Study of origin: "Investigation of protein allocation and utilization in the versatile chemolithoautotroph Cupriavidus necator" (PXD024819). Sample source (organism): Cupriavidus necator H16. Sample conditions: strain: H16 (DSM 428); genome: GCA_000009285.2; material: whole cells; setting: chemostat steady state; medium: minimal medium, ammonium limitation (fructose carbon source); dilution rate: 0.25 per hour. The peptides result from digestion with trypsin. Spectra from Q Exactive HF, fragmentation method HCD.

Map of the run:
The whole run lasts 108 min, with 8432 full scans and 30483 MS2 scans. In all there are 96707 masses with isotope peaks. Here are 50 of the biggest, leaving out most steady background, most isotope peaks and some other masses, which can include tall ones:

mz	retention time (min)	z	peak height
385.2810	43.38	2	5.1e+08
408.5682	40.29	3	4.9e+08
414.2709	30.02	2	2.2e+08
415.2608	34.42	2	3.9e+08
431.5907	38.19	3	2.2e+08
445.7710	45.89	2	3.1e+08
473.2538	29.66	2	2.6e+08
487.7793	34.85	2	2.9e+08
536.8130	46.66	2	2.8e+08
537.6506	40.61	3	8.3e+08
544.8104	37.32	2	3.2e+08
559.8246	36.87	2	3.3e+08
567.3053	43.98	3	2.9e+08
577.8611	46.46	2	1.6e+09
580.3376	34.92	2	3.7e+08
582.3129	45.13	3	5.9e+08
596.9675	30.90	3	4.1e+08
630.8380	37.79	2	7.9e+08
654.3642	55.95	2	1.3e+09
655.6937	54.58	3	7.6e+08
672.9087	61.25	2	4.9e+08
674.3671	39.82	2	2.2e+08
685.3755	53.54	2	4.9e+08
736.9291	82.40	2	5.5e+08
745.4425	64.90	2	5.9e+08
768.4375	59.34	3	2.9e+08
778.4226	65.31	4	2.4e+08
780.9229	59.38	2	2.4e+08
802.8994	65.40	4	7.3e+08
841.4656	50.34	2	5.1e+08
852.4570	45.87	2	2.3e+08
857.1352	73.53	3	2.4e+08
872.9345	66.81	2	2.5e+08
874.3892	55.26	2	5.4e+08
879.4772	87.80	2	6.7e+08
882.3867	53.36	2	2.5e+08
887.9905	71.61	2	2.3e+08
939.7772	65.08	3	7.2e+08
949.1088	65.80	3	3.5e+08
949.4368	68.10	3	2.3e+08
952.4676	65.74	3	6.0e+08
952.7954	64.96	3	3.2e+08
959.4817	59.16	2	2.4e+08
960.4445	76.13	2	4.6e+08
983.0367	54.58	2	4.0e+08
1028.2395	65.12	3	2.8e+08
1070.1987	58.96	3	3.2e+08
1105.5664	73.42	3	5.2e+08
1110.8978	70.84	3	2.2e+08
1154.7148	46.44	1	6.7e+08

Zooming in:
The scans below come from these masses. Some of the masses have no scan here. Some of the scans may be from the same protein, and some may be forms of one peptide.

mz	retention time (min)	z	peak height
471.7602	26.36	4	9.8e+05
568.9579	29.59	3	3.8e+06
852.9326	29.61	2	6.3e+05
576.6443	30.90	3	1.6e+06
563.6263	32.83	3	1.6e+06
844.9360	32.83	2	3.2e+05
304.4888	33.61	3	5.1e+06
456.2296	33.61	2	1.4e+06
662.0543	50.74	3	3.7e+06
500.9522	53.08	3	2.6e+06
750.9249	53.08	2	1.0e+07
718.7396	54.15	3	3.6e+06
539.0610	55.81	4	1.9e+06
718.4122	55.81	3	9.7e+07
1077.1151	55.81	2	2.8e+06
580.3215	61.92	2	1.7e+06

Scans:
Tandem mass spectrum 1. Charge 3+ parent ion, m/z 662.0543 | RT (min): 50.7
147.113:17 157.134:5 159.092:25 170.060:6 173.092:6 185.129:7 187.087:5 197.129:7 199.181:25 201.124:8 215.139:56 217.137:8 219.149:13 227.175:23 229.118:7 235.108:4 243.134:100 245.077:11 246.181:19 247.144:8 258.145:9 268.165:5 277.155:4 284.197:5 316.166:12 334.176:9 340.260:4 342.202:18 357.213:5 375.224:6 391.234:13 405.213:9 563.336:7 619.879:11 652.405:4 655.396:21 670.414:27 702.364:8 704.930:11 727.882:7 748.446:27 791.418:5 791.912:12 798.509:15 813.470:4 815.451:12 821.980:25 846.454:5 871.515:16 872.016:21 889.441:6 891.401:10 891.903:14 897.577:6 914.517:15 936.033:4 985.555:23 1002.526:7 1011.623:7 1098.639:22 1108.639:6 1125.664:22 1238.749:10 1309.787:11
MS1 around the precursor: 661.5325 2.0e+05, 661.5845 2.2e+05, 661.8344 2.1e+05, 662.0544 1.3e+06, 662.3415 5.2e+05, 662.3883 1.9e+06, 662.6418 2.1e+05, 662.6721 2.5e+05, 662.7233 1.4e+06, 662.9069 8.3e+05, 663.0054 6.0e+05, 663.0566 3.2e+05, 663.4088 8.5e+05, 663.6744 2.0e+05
Proposed sequence: IEVFSVAINNVKPVVEVK (confidence 0.99)
From: Small ribosomal subunit protein uS7 (rpsG, Q0K610)
Marked peaks:
* 243.134 = b(2)
* 215.139 = a(2)
* 748.446 = y(14)²⁺
* 670.414 = y(6)
* 821.980 = y(15)²⁺
* 1125.664 = y(10)
* 655.396 = y(12)²⁺
* 872.016 = y(16)²⁺ isotope
* 246.181 = y(2)
* 342.202 = b(3)
* 147.113 = y(1)
* 871.515 = y(16)²⁺
* 798.509 = y(7)
* 219.149 = VF-CO internal
* 316.166 = VFS-H2O internal
* 619.879 = y(11)²⁺
* 704.930 = y(13)²⁺
* 1309.787 = y(12)
* 1238.749 = y(11)
* 258.145 = SVA internal
* 334.176 = VFS internal
* 405.213 = FSVA internal
* 201.124 = EV-CO internal
* 247.144 = VF internal
* 229.118 = EV internal
* 1011.623 = y(9)
* 185.129 = AI internal
* 563.336 = y(10)²⁺
* 197.129 = PV internal
* 1108.639 = y(10)-NH3
* 375.224 = y(3)
* 897.577 = y(8)
* 157.134 = AI-CO internal
* 357.213 = y(3)-H2O
* 284.197 = VAI internal
* 936.033 = y(17)²⁺
* 813.470 = y(15)-NH3²⁺
* 235.108 = FS internal
* 652.405 = y(6)-H2O

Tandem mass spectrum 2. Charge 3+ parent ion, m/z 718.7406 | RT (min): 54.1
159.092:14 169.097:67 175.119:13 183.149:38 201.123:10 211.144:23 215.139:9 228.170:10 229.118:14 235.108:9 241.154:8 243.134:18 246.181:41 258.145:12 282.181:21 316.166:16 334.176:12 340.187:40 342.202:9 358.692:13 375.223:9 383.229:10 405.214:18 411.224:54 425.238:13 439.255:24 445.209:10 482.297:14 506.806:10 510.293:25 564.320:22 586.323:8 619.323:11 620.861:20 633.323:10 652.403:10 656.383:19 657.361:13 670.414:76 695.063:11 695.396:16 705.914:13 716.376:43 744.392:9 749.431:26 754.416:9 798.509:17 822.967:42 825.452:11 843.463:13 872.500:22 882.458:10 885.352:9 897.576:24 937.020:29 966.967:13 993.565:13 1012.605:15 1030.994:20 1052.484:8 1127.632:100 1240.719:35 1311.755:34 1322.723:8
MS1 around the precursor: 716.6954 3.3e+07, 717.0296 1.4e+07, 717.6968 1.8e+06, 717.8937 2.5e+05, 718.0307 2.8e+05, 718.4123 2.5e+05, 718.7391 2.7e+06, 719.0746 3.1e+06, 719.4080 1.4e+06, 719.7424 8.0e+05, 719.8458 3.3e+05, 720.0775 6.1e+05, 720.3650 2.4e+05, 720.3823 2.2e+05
Against scan 1, this peptide measures about 170.06 Da heavier. Shared peaks include scan 1's y(2), y(3), y(6), y(7) and y(8).
Proposed sequence: APIEVFSVAIN[Deamidated]N[Deamidated]VKPVVEVK (confidence 0.99)
From: Small ribosomal subunit protein uS7 (rpsG, Q0K610)
Marked peaks:
* 1127.632 = y(10)
* 670.414 = y(6)
* 169.097 = b(2)
* 411.224 = b(4)
* 822.967 = y(15)²⁺
* 246.181 = y(2)
* 340.187 = PIE internal
* 183.149 = PI-CO internal
* 1240.719 = y(11)
* 1311.755 = y(12)
* 937.020 = y(17)²⁺
* 749.431 = y(14)²⁺
* 510.293 = b(5)
* 897.576 = y(8)
* 439.255 = PIEV internal
* 211.144 = PI internal
* 872.500 = y(16)²⁺
* 564.320 = y(10)²⁺
* 282.181 = b(3)
* 620.861 = y(11)²⁺
* 656.383 = y(12)²⁺
* 243.134 = IE internal
* 405.214 = FSVA internal
* 798.509 = y(7)
* 695.396 = y(19)³⁺ isotope
* 316.166 = VFS-H2O internal
* 1012.605 = y(9)
* 482.297 = a(5)
* 229.118 = EV internal
* 705.914 = y(13)²⁺
* 993.565 = y(18)²⁺
* 843.463 = b(8)
* 657.361 = b(6)
* 425.238 = PVVE internal
* 334.176 = VFS internal
* 258.145 = SVA internal
* 695.063 = y(19)³⁺
* 825.452 = b(8)-H2O
* 652.403 = y(6)-H2O
* 228.170 = y(2)-H2O
* 383.229 = a(4)
* 201.123 = EV-CO internal
* 506.806 = y(9)²⁺
* 235.108 = FS internal
* 342.202 = IEV internal
* 215.139 = IE-CO internal
* 375.223 = y(3)
* 744.392 = b(7)
* 586.323 = PIEVF internal

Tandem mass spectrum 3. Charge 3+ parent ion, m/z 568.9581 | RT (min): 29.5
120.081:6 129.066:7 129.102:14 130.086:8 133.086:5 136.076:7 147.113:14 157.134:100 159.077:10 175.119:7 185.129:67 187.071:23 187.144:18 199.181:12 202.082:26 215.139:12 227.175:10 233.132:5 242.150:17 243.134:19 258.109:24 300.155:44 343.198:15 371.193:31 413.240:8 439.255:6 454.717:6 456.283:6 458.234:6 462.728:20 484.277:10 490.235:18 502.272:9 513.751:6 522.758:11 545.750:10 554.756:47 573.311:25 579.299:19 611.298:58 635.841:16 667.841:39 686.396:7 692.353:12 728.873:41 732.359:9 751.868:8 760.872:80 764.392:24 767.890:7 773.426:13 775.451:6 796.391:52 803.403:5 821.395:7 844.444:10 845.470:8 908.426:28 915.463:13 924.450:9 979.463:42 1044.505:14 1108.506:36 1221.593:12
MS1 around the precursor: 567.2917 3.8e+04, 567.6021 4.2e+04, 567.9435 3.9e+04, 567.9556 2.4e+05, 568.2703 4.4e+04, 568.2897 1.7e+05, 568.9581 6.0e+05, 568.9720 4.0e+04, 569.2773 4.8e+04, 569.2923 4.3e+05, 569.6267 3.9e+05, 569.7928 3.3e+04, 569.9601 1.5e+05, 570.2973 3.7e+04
Proposed sequence: LAGELLEASEGRGGAM[Oxidation]K (confidence 0.99)
From: Small ribosomal subunit protein uS7 (rpsG, Q0K610)
Marked peaks:
* 157.134 = a(2)
* 760.872 = y(15)²⁺
* 185.129 = b(2)
* 611.298 = y(12)²⁺
* 796.391 = y(16)²⁺
* 554.756 = y(11)²⁺
* 300.155 = GEL internal
* 979.463 = y(10)
* 728.873 = y(15)-CH4SO²⁺
* 667.841 = y(13)²⁺
* 1108.506 = y(11)
* 371.193 = b(4)
* 908.426 = y(9)
* 764.392 = y(16)-CH4SO²⁺
* 258.109 = AGE internal
* 187.071 = GE internal
* 243.134 = EL internal
* 579.299 = y(12)-CH4SO²⁺
* 490.235 = y(10)²⁺
* 242.150 = b(3)
* 635.841 = y(13)-CH4SO²⁺
* 343.198 = a(4)
* 129.102 = y(1)-H2O
* 1044.505 = y(11)-CH4SO
* 147.113 = y(1)
* 915.463 = y(10)-CH4SO
* 215.139 = EL-CO internal
* 199.181 = LL-CO internal
* 692.353 = y(7)
* 1221.593 = y(12)
* 522.758 = y(11)-CH4SO²⁺
* 227.175 = LL internal
* 484.277 = b(5)
* 545.750 = y(11)-H2O²⁺
* 159.077 = AS internal
* 732.359 = y(14)²⁺
* 413.240 = GELL internal
* 130.086 = y(1)-NH3
* 751.868 = y(15)-H2O²⁺
* 821.395 = y(8)
* 129.066 = AG internal
* 454.717 = y(9)²⁺
* 456.283 = a(5)
* 458.234 = y(10)-CH4SO²⁺

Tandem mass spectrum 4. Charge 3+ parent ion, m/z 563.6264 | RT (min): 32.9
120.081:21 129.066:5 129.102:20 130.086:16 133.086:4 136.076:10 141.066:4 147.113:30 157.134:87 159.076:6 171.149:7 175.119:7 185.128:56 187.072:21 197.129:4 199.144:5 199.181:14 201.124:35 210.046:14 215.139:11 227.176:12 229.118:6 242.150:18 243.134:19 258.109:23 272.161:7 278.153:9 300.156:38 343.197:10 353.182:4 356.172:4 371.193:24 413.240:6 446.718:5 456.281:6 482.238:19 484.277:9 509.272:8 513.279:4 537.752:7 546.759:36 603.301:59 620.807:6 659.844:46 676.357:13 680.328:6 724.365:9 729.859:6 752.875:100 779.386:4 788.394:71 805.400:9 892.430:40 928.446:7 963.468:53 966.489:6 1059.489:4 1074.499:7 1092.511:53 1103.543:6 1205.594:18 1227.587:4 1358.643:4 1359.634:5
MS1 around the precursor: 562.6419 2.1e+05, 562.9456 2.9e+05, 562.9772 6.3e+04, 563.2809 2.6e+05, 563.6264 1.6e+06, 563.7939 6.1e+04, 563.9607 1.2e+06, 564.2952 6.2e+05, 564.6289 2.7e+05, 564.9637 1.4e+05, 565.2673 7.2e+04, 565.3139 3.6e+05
Compared with scan 3, this peptide measures about 16.00 Da lighter. Shared peaks include scan 3's b(2), b(3), b(4), b(5) and y(1). Shifted by that mass, divided by the ion's charge: scan 3's y(7) to 676.357, y(8) to 805.400, y(9) to 892.430, y(9)²⁺ to 446.718, y(10) to 963.468.
Proposed sequence: LAGELLEASEGRGGAMK (confidence 0.99)
From: Small ribosomal subunit protein uS7 (rpsG, Q0K610)
Marked peaks:
* 752.875 = y(15)²⁺
* 157.134 = a(2)
* 788.394 = y(16)²⁺
* 603.301 = y(12)²⁺
* 185.128 = b(2)
* 1092.511 = y(11)
* 963.468 = y(10)
* 659.844 = y(13)²⁺
* 892.430 = y(9)
* 300.156 = GEL internal
* 546.759 = y(11)²⁺
* 147.113 = y(1)
* 371.193 = b(4)
* 258.109 = AGE internal
* 187.072 = GE internal
* 129.102 = y(1)-H2O
* 482.238 = y(10)²⁺
* 243.134 = EL internal
* 242.150 = b(3)
* 1205.594 = y(12)
* 130.086 = y(1)-NH3
* 199.181 = LL-CO internal
* 676.357 = y(7)
* 227.176 = LL internal
* 215.139 = EL-CO internal
* 343.197 = a(4)
* 278.153 = y(2)
* 724.365 = y(14)²⁺
* 805.400 = y(8)
* 484.277 = b(5)
* 537.752 = y(11)-H2O²⁺
* 1074.499 = y(11)-H2O
* 456.281 = a(5)
* 413.240 = GELL internal
* 159.076 = AS internal
* 129.066 = AG internal
* 446.718 = y(9)²⁺
* 141.066 = AS-H2O internal
* 779.386 = y(16)-H2O²⁺
* 353.182 = b(4)-H2O

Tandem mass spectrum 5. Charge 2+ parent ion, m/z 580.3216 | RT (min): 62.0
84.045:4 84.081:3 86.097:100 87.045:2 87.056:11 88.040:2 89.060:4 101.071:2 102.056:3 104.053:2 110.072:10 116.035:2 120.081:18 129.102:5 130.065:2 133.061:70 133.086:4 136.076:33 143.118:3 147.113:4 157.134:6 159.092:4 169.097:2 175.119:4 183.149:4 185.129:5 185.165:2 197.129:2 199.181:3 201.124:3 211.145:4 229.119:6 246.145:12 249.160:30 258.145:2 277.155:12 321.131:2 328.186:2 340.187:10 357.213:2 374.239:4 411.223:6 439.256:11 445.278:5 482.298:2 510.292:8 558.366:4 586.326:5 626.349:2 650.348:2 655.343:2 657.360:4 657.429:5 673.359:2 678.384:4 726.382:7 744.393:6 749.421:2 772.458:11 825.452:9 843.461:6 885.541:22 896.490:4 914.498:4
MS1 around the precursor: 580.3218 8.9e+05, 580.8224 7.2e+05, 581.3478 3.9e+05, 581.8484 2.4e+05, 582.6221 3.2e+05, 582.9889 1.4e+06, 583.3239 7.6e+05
Against scan 2, this peptide measures about 994.57 Da lighter. Recurring here: scan 2's b(2), b(4), b(5), b(6), b(7) and b(8). Moved by the same mass: that scan's y(10) to 133.061 (y(1) here), y(11) to 246.145 (y(2) here).
Proposed sequence: APIEVFSVAIN (confidence 0.99)
From: Small ribosomal subunit protein uS7 (rpsG, Q0K610)
Marked peaks:
* 86.097 = L/I immonium
* 133.061 = y(1)
* 120.081 = F immonium
* 246.145 = y(2)
* 87.056 = N immonium
* 439.256 = PIEV internal
* 340.187 = PIE internal
* 825.452 = b(8)-H2O
* 510.292 = b(5)
* 726.382 = b(7)-H2O
* 229.119 = y(2)-NH3
* 843.461 = b(8)
* 157.134 = AI-CO internal
* 411.223 = b(4)
* 744.393 = b(7)
* 586.326 = PIEVF internal
* 185.129 = AI internal
* 657.360 = b(6)
* 183.149 = PI-CO internal
* 896.490 = b(9)-H2O
* 211.145 = PI internal
* 84.045 = E-H2O immonium
* 914.498 = b(9)
* 102.056 = E immonium
* 673.359 = PIEVFS internal
* 749.421 = y(7)
* 650.348 = y(6)
* 169.097 = b(2)
* 482.298 = a(5)
* 116.035 = y(1)-NH3
* 258.145 = SVA internal

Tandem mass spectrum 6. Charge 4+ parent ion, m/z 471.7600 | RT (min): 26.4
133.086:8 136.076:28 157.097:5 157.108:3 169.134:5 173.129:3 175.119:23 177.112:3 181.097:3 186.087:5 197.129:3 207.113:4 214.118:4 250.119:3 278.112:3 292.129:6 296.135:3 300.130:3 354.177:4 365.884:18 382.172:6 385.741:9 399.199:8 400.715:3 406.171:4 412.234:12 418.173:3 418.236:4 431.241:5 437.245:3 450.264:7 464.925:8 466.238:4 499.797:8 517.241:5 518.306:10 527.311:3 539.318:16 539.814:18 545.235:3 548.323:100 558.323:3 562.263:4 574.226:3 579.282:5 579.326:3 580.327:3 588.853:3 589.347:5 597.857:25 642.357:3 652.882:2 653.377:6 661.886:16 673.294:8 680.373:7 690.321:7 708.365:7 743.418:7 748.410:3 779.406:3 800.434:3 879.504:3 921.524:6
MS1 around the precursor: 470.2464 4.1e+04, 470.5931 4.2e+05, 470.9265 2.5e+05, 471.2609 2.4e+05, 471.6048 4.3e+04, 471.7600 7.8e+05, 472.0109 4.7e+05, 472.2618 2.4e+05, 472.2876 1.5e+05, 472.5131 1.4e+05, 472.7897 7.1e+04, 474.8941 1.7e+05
Proposed sequence: VGGANYQVPVEVRPSRR (confidence 0.99)
From: Small ribosomal subunit protein uS7 (rpsG, Q0K610)
Marked peaks:
* 548.323 = y(9)²⁺
* 136.076 = Y immonium
* 597.857 = y(10)²⁺
* 175.119 = y(1)
* 539.814 = y(9)-NH3²⁺
* 365.884 = y(9)³⁺
* 661.886 = y(11)²⁺
* 539.318 = y(9)-H2O²⁺
* 385.741 = y(6)²⁺
* 399.199 = b(5)
* 673.294 = b(7)-NH3
* 499.797 = y(8)²⁺
* 743.418 = y(12)²⁺
* 690.321 = b(7)
* 450.264 = y(7)²⁺
* 382.172 = b(5)-NH3
* 653.377 = y(11)-NH3²⁺
* 292.129 = YQ internal
* 186.087 = AN internal
* 589.347 = y(10)-NH3²⁺
* 169.134 = VP-CO internal
* 157.097 = b(2)
* 406.171 = NYQ internal
* 214.118 = b(3)
* 562.263 = b(6)
* 197.129 = VP internal
* 278.112 = NY internal
* 300.130 = GGAN internal
* 250.119 = NY-CO internal
* 545.235 = b(6)-NH3
* 588.853 = y(10)-H2O²⁺
* 157.108 = y(1)-H2O
* 800.434 = y(13)²⁺
* 652.882 = y(11)-H2O²⁺
Another precursor seems to contribute: TGHALLHTLYQR, 3+, precursor 470.59. Ions: b(3) 296.135, y(3) 466.238, y(4) 579.326, y(5) 680.373

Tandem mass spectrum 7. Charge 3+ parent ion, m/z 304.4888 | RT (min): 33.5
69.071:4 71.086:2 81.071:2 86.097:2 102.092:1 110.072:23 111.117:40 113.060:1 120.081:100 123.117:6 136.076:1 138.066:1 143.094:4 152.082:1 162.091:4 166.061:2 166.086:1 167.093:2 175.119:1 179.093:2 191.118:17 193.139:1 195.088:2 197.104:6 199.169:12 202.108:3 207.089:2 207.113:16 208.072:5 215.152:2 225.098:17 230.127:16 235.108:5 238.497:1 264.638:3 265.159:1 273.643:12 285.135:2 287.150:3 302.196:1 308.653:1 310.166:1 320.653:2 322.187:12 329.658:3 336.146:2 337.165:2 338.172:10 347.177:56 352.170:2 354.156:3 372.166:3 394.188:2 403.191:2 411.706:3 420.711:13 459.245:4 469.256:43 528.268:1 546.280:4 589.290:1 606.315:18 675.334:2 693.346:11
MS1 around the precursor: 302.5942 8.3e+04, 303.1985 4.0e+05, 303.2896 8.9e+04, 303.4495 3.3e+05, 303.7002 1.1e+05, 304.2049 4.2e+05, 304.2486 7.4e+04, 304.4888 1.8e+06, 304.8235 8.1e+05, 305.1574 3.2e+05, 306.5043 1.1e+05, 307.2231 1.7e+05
Proposed sequence: AFSHFRF (confidence 0.99)
From: Small ribosomal subunit protein uS7 (rpsG, Q0K610)
Marked peaks:
* 120.081 = F immonium
* 347.177 = y(5)²⁺
* 469.256 = y(3)
* 110.072 = H immonium
* 606.315 = y(4)
* 225.098 = SH internal
* 191.118 = a(2)
* 207.113 = FS-CO internal
* 420.711 = y(6)²⁺
* 322.187 = y(2)
* 693.346 = y(5)
* 338.172 = y(5)-H2O²⁺
* 197.104 = SH-CO internal
* 235.108 = FS internal
* 411.706 = y(6)-H2O²⁺
* 372.166 = FSH internal
* 354.156 = FSH-H2O internal
* 207.089 = SH-H2O internal
* 675.334 = y(5)-H2O
* 285.135 = HF internal
* 589.290 = y(4)-NH3
* 166.086 = y(1)
* 528.268 = SHFR internal

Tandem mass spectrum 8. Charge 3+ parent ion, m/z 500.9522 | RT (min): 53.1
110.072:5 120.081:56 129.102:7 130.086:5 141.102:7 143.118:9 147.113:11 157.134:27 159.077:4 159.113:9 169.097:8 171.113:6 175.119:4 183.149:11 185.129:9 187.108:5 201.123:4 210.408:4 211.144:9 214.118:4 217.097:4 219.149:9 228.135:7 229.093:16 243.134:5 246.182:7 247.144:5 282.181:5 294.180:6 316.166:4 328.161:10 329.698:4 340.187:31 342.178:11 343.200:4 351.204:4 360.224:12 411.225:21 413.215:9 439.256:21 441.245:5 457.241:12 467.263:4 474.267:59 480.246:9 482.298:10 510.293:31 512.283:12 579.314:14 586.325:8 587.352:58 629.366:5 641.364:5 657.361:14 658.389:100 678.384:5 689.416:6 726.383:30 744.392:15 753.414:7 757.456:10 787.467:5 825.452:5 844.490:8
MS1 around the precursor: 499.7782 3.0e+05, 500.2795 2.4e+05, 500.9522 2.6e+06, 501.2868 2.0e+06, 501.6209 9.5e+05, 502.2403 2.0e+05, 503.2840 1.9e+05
Relative to scan 5, the neutral mass is about 341.21 Da heavier. Recurring here: that scan's b(2), b(4), b(5), b(6) and b(7). Moved by the same mass: scan 5's y(1) to 474.267 (y(4) here), y(2) to 587.352 (y(5) here).
Proposed sequence: APIEVFSVAINNVK (confidence 0.99)
From: Small ribosomal subunit protein uS7 (rpsG, Q0K610)
Marked peaks:
* 658.389 = y(6)
* 474.267 = y(4)
* 587.352 = y(5)
* 120.081 = F immonium
* 510.293 = b(5)
* 340.187 = PIE internal
* 726.383 = b(7)-H2O
* 157.134 = AI-CO internal
* 411.225 = b(4)
* 439.256 = PIEV internal
* 229.093 = NN internal
* 744.392 = b(7)
* 657.361 = b(6)
* 360.224 = y(3)
* 457.241 = y(4)-NH3
* 183.149 = PI-CO internal
* 342.178 = INN internal
* 147.113 = y(1)
* 328.161 = NNV internal
* 482.298 = a(5)
* 757.456 = y(7)
* 143.118 = VA-CO internal
* 159.113 = SV-CO internal
* 211.144 = PI internal
* 185.129 = AI internal
* 219.149 = VF-CO internal
* 413.215 = AINN internal
* 169.097 = b(2)
* 586.325 = PIEVF internal
* 844.490 = y(8)
* 228.135 = IN internal
* 129.102 = y(1)-H2O
* 246.182 = y(2)
* 141.102 = a(2)
* 171.113 = VA internal
* 294.180 = y(5)²⁺
* 282.181 = b(3)
* 243.134 = IE internal
* 825.452 = b(8)-H2O
* 247.144 = VF internal
* 641.364 = y(6)-NH3
* 629.366 = a(6)
* 187.108 = SV internal
* 441.245 = INNV internal
* 130.086 = y(1)-NH3
* 214.118 = NV internal
* 329.698 = y(6)²⁺
* 343.200 = y(3)-NH3

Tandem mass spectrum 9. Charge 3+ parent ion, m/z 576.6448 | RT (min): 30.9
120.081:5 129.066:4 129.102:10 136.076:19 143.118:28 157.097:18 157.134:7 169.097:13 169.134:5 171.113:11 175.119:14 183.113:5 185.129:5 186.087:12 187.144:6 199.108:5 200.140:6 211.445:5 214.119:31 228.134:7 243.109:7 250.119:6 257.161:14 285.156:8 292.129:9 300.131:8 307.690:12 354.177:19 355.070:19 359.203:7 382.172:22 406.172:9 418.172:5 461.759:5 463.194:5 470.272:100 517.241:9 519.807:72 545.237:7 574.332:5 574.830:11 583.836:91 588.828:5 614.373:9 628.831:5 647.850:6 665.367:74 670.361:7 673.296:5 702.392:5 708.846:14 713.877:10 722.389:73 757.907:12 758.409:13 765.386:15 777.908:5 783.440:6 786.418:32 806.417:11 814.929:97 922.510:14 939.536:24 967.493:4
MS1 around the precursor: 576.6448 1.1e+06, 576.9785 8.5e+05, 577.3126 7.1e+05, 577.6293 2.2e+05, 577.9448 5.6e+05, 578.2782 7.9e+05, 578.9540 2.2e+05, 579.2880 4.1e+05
Relative to scan 6, the neutral mass is about 156.10 Da lighter. Recurring here: scan 6's b(2), b(3) and y(1). Shifted by that mass, divided by the ion's charge: scan 6's y(6)²⁺ to 307.690 (y(5)²⁺ here), y(9)²⁺ to 470.272 (y(8)²⁺ here), y(10)²⁺ to 519.807 (y(9)²⁺ here), y(11)²⁺ to 583.836 (y(10)²⁺ here), y(12)²⁺ to 665.367 (y(11)²⁺ here).
Proposed sequence: VGGANYQVPVEVRPSR (confidence 0.99)
From: Small ribosomal subunit protein uS7 (rpsG, Q0K610)
Marked peaks:
* 470.272 = y(8)²⁺
* 814.929 = y(15)²⁺
* 583.836 = y(10)²⁺
* 665.367 = y(11)²⁺
* 722.389 = y(12)²⁺
* 519.807 = y(9)²⁺
* 786.418 = y(14)²⁺
* 214.119 = b(3)
* 939.536 = y(8)
* 382.172 = b(5)-NH3
* 136.076 = Y immonium
* 157.097 = b(2)
* 257.161 = a(4)
* 922.510 = y(8)-NH3
* 175.119 = y(1)
* 758.409 = y(13)²⁺ isotope
* 757.907 = y(13)²⁺
* 307.690 = y(5)²⁺
* 186.087 = AN internal
* 806.417 = y(15)-NH3²⁺
* 574.830 = y(10)-H2O²⁺
* 713.877 = y(12)-NH3²⁺
* 129.102 = a(2)
* 292.129 = YQ internal
* 614.373 = y(5)
* 406.172 = NYQ internal
* 285.156 = b(4)
* 300.131 = GGAN internal
* 243.109 = GAN internal
* 228.134 = QV internal
* 545.237 = b(6)-NH3
* 359.203 = y(3)
* 200.140 = QV-CO internal
* 461.759 = y(8)-NH3²⁺
* 777.908 = y(14)-NH3²⁺
* 673.296 = b(7)-NH3
* 967.493 = b(10)-H2O
* 129.066 = GA internal

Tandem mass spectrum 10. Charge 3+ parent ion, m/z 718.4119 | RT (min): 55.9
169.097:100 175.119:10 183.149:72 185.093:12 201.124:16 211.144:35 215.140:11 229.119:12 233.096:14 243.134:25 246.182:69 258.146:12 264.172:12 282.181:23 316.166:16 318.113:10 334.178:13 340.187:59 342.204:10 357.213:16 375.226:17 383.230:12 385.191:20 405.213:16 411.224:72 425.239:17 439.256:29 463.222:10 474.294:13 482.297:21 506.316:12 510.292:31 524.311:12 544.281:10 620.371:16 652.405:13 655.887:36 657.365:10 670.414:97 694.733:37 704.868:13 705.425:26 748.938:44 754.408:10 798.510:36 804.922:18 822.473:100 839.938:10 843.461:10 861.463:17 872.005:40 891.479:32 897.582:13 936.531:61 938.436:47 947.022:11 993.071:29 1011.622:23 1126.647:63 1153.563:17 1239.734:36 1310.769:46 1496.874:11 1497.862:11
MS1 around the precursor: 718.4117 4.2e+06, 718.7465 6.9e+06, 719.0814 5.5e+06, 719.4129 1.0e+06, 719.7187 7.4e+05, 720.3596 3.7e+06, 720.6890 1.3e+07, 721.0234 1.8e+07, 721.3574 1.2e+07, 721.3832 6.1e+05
Against scan 2, the neutral mass is about 0.99 Da lighter. Recurring here: scan 2's b(5), b(6), b(8), y(2), y(3), y(6), y(7) and y(8). Shifted by that mass, divided by the ion's charge: that scan's y(9) to 1011.622, y(9)²⁺ to 506.316, y(10) to 1126.647, y(11) to 1239.734, y(11)²⁺ to 620.371.
Proposed sequence: APIEVFSVAIN[Deamidated]NVKPVVEVK (confidence 0.98)
From: Small ribosomal subunit protein uS7 (rpsG, Q0K610)
Marked peaks:
* 822.473 = y(15)²⁺
* 169.097 = b(2)
* 670.414 = y(6)
* 411.224 = b(4)
* 183.149 = PI-CO internal
* 246.182 = y(2)
* 1126.647 = y(10)
* 936.531 = y(17)²⁺
* 340.187 = PIE internal
* 1310.769 = y(12)
* 748.938 = y(14)²⁺
* 872.005 = y(16)²⁺
* 694.733 = y(19)³⁺
* 1239.734 = y(11)
* 798.510 = y(7)
* 655.887 = y(12)²⁺
* 211.144 = PI internal
* 510.292 = b(5)
* 439.256 = PIEV internal
* 993.071 = y(18)²⁺
* 705.425 = y(13)²⁺
* 243.134 = IE internal
* 282.181 = b(3)
* 1011.622 = y(9)
* 482.297 = a(5)
* 375.226 = y(3)
* 425.239 = PVVE internal
* 357.213 = y(3)-H2O
* 405.213 = FSVA internal
* 316.166 = VFS-H2O internal
* 620.371 = y(11)²⁺
* 201.124 = EV-CO internal
* 652.405 = y(6)-H2O
* 474.294 = y(4)
* 334.178 = VFS internal
* 897.582 = y(8)
* 383.230 = a(4)
* 229.119 = EV internal
* 506.316 = y(9)²⁺
* 258.146 = SVA internal
* 524.311 = PVVEV internal
* 264.172 = b(3)-H2O
* 215.140 = IE-CO internal
* 1496.874 = y(14)
* 657.365 = b(6)
* 843.461 = b(8)
* 342.204 = IEV internal
* 463.222 = EVFS internal

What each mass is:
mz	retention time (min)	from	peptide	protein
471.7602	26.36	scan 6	VGGANYQVPVEVRPSRR	rpsG
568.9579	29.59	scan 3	LAGELLEASEGRGGAM[Oxidation]K	rpsG
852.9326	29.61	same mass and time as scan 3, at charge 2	LAGELLEASEGRGGAM[Oxidation]K	rpsG
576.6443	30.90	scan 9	VGGANYQVPVEVRPSR	rpsG
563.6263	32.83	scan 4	LAGELLEASEGRGGAMK	rpsG
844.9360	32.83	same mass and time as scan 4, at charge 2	LAGELLEASEGRGGAMK	rpsG
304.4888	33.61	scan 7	AFSHFRF	rpsG
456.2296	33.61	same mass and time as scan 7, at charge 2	AFSHFRF	rpsG
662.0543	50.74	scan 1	IEVFSVAINNVKPVVEVK	rpsG
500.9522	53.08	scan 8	APIEVFSVAINNVK	rpsG
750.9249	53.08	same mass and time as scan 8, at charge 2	APIEVFSVAINNVK	rpsG
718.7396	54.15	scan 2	APIEVFSVAIN[Deamidated]N[Deamidated]VKPVVEVK	rpsG
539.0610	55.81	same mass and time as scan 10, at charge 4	APIEVFSVAIN[Deamidated]NVKPVVEVK	rpsG
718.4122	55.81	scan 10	APIEVFSVAIN[Deamidated]NVKPVVEVK	rpsG
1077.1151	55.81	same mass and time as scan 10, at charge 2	APIEVFSVAIN[Deamidated]NVKPVVEVK	rpsG
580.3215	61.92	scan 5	APIEVFSVAIN	rpsG

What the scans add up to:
- Scans 1, 2, 3, 4, 5, 6, 7, 8, 9 and 10: 8 peptides of Small ribosomal subunit protein uS7 (rpsG, Q0K610). These scans cover residues 57-76, 80-96, 120-136 and 150-156 of its 156 residues.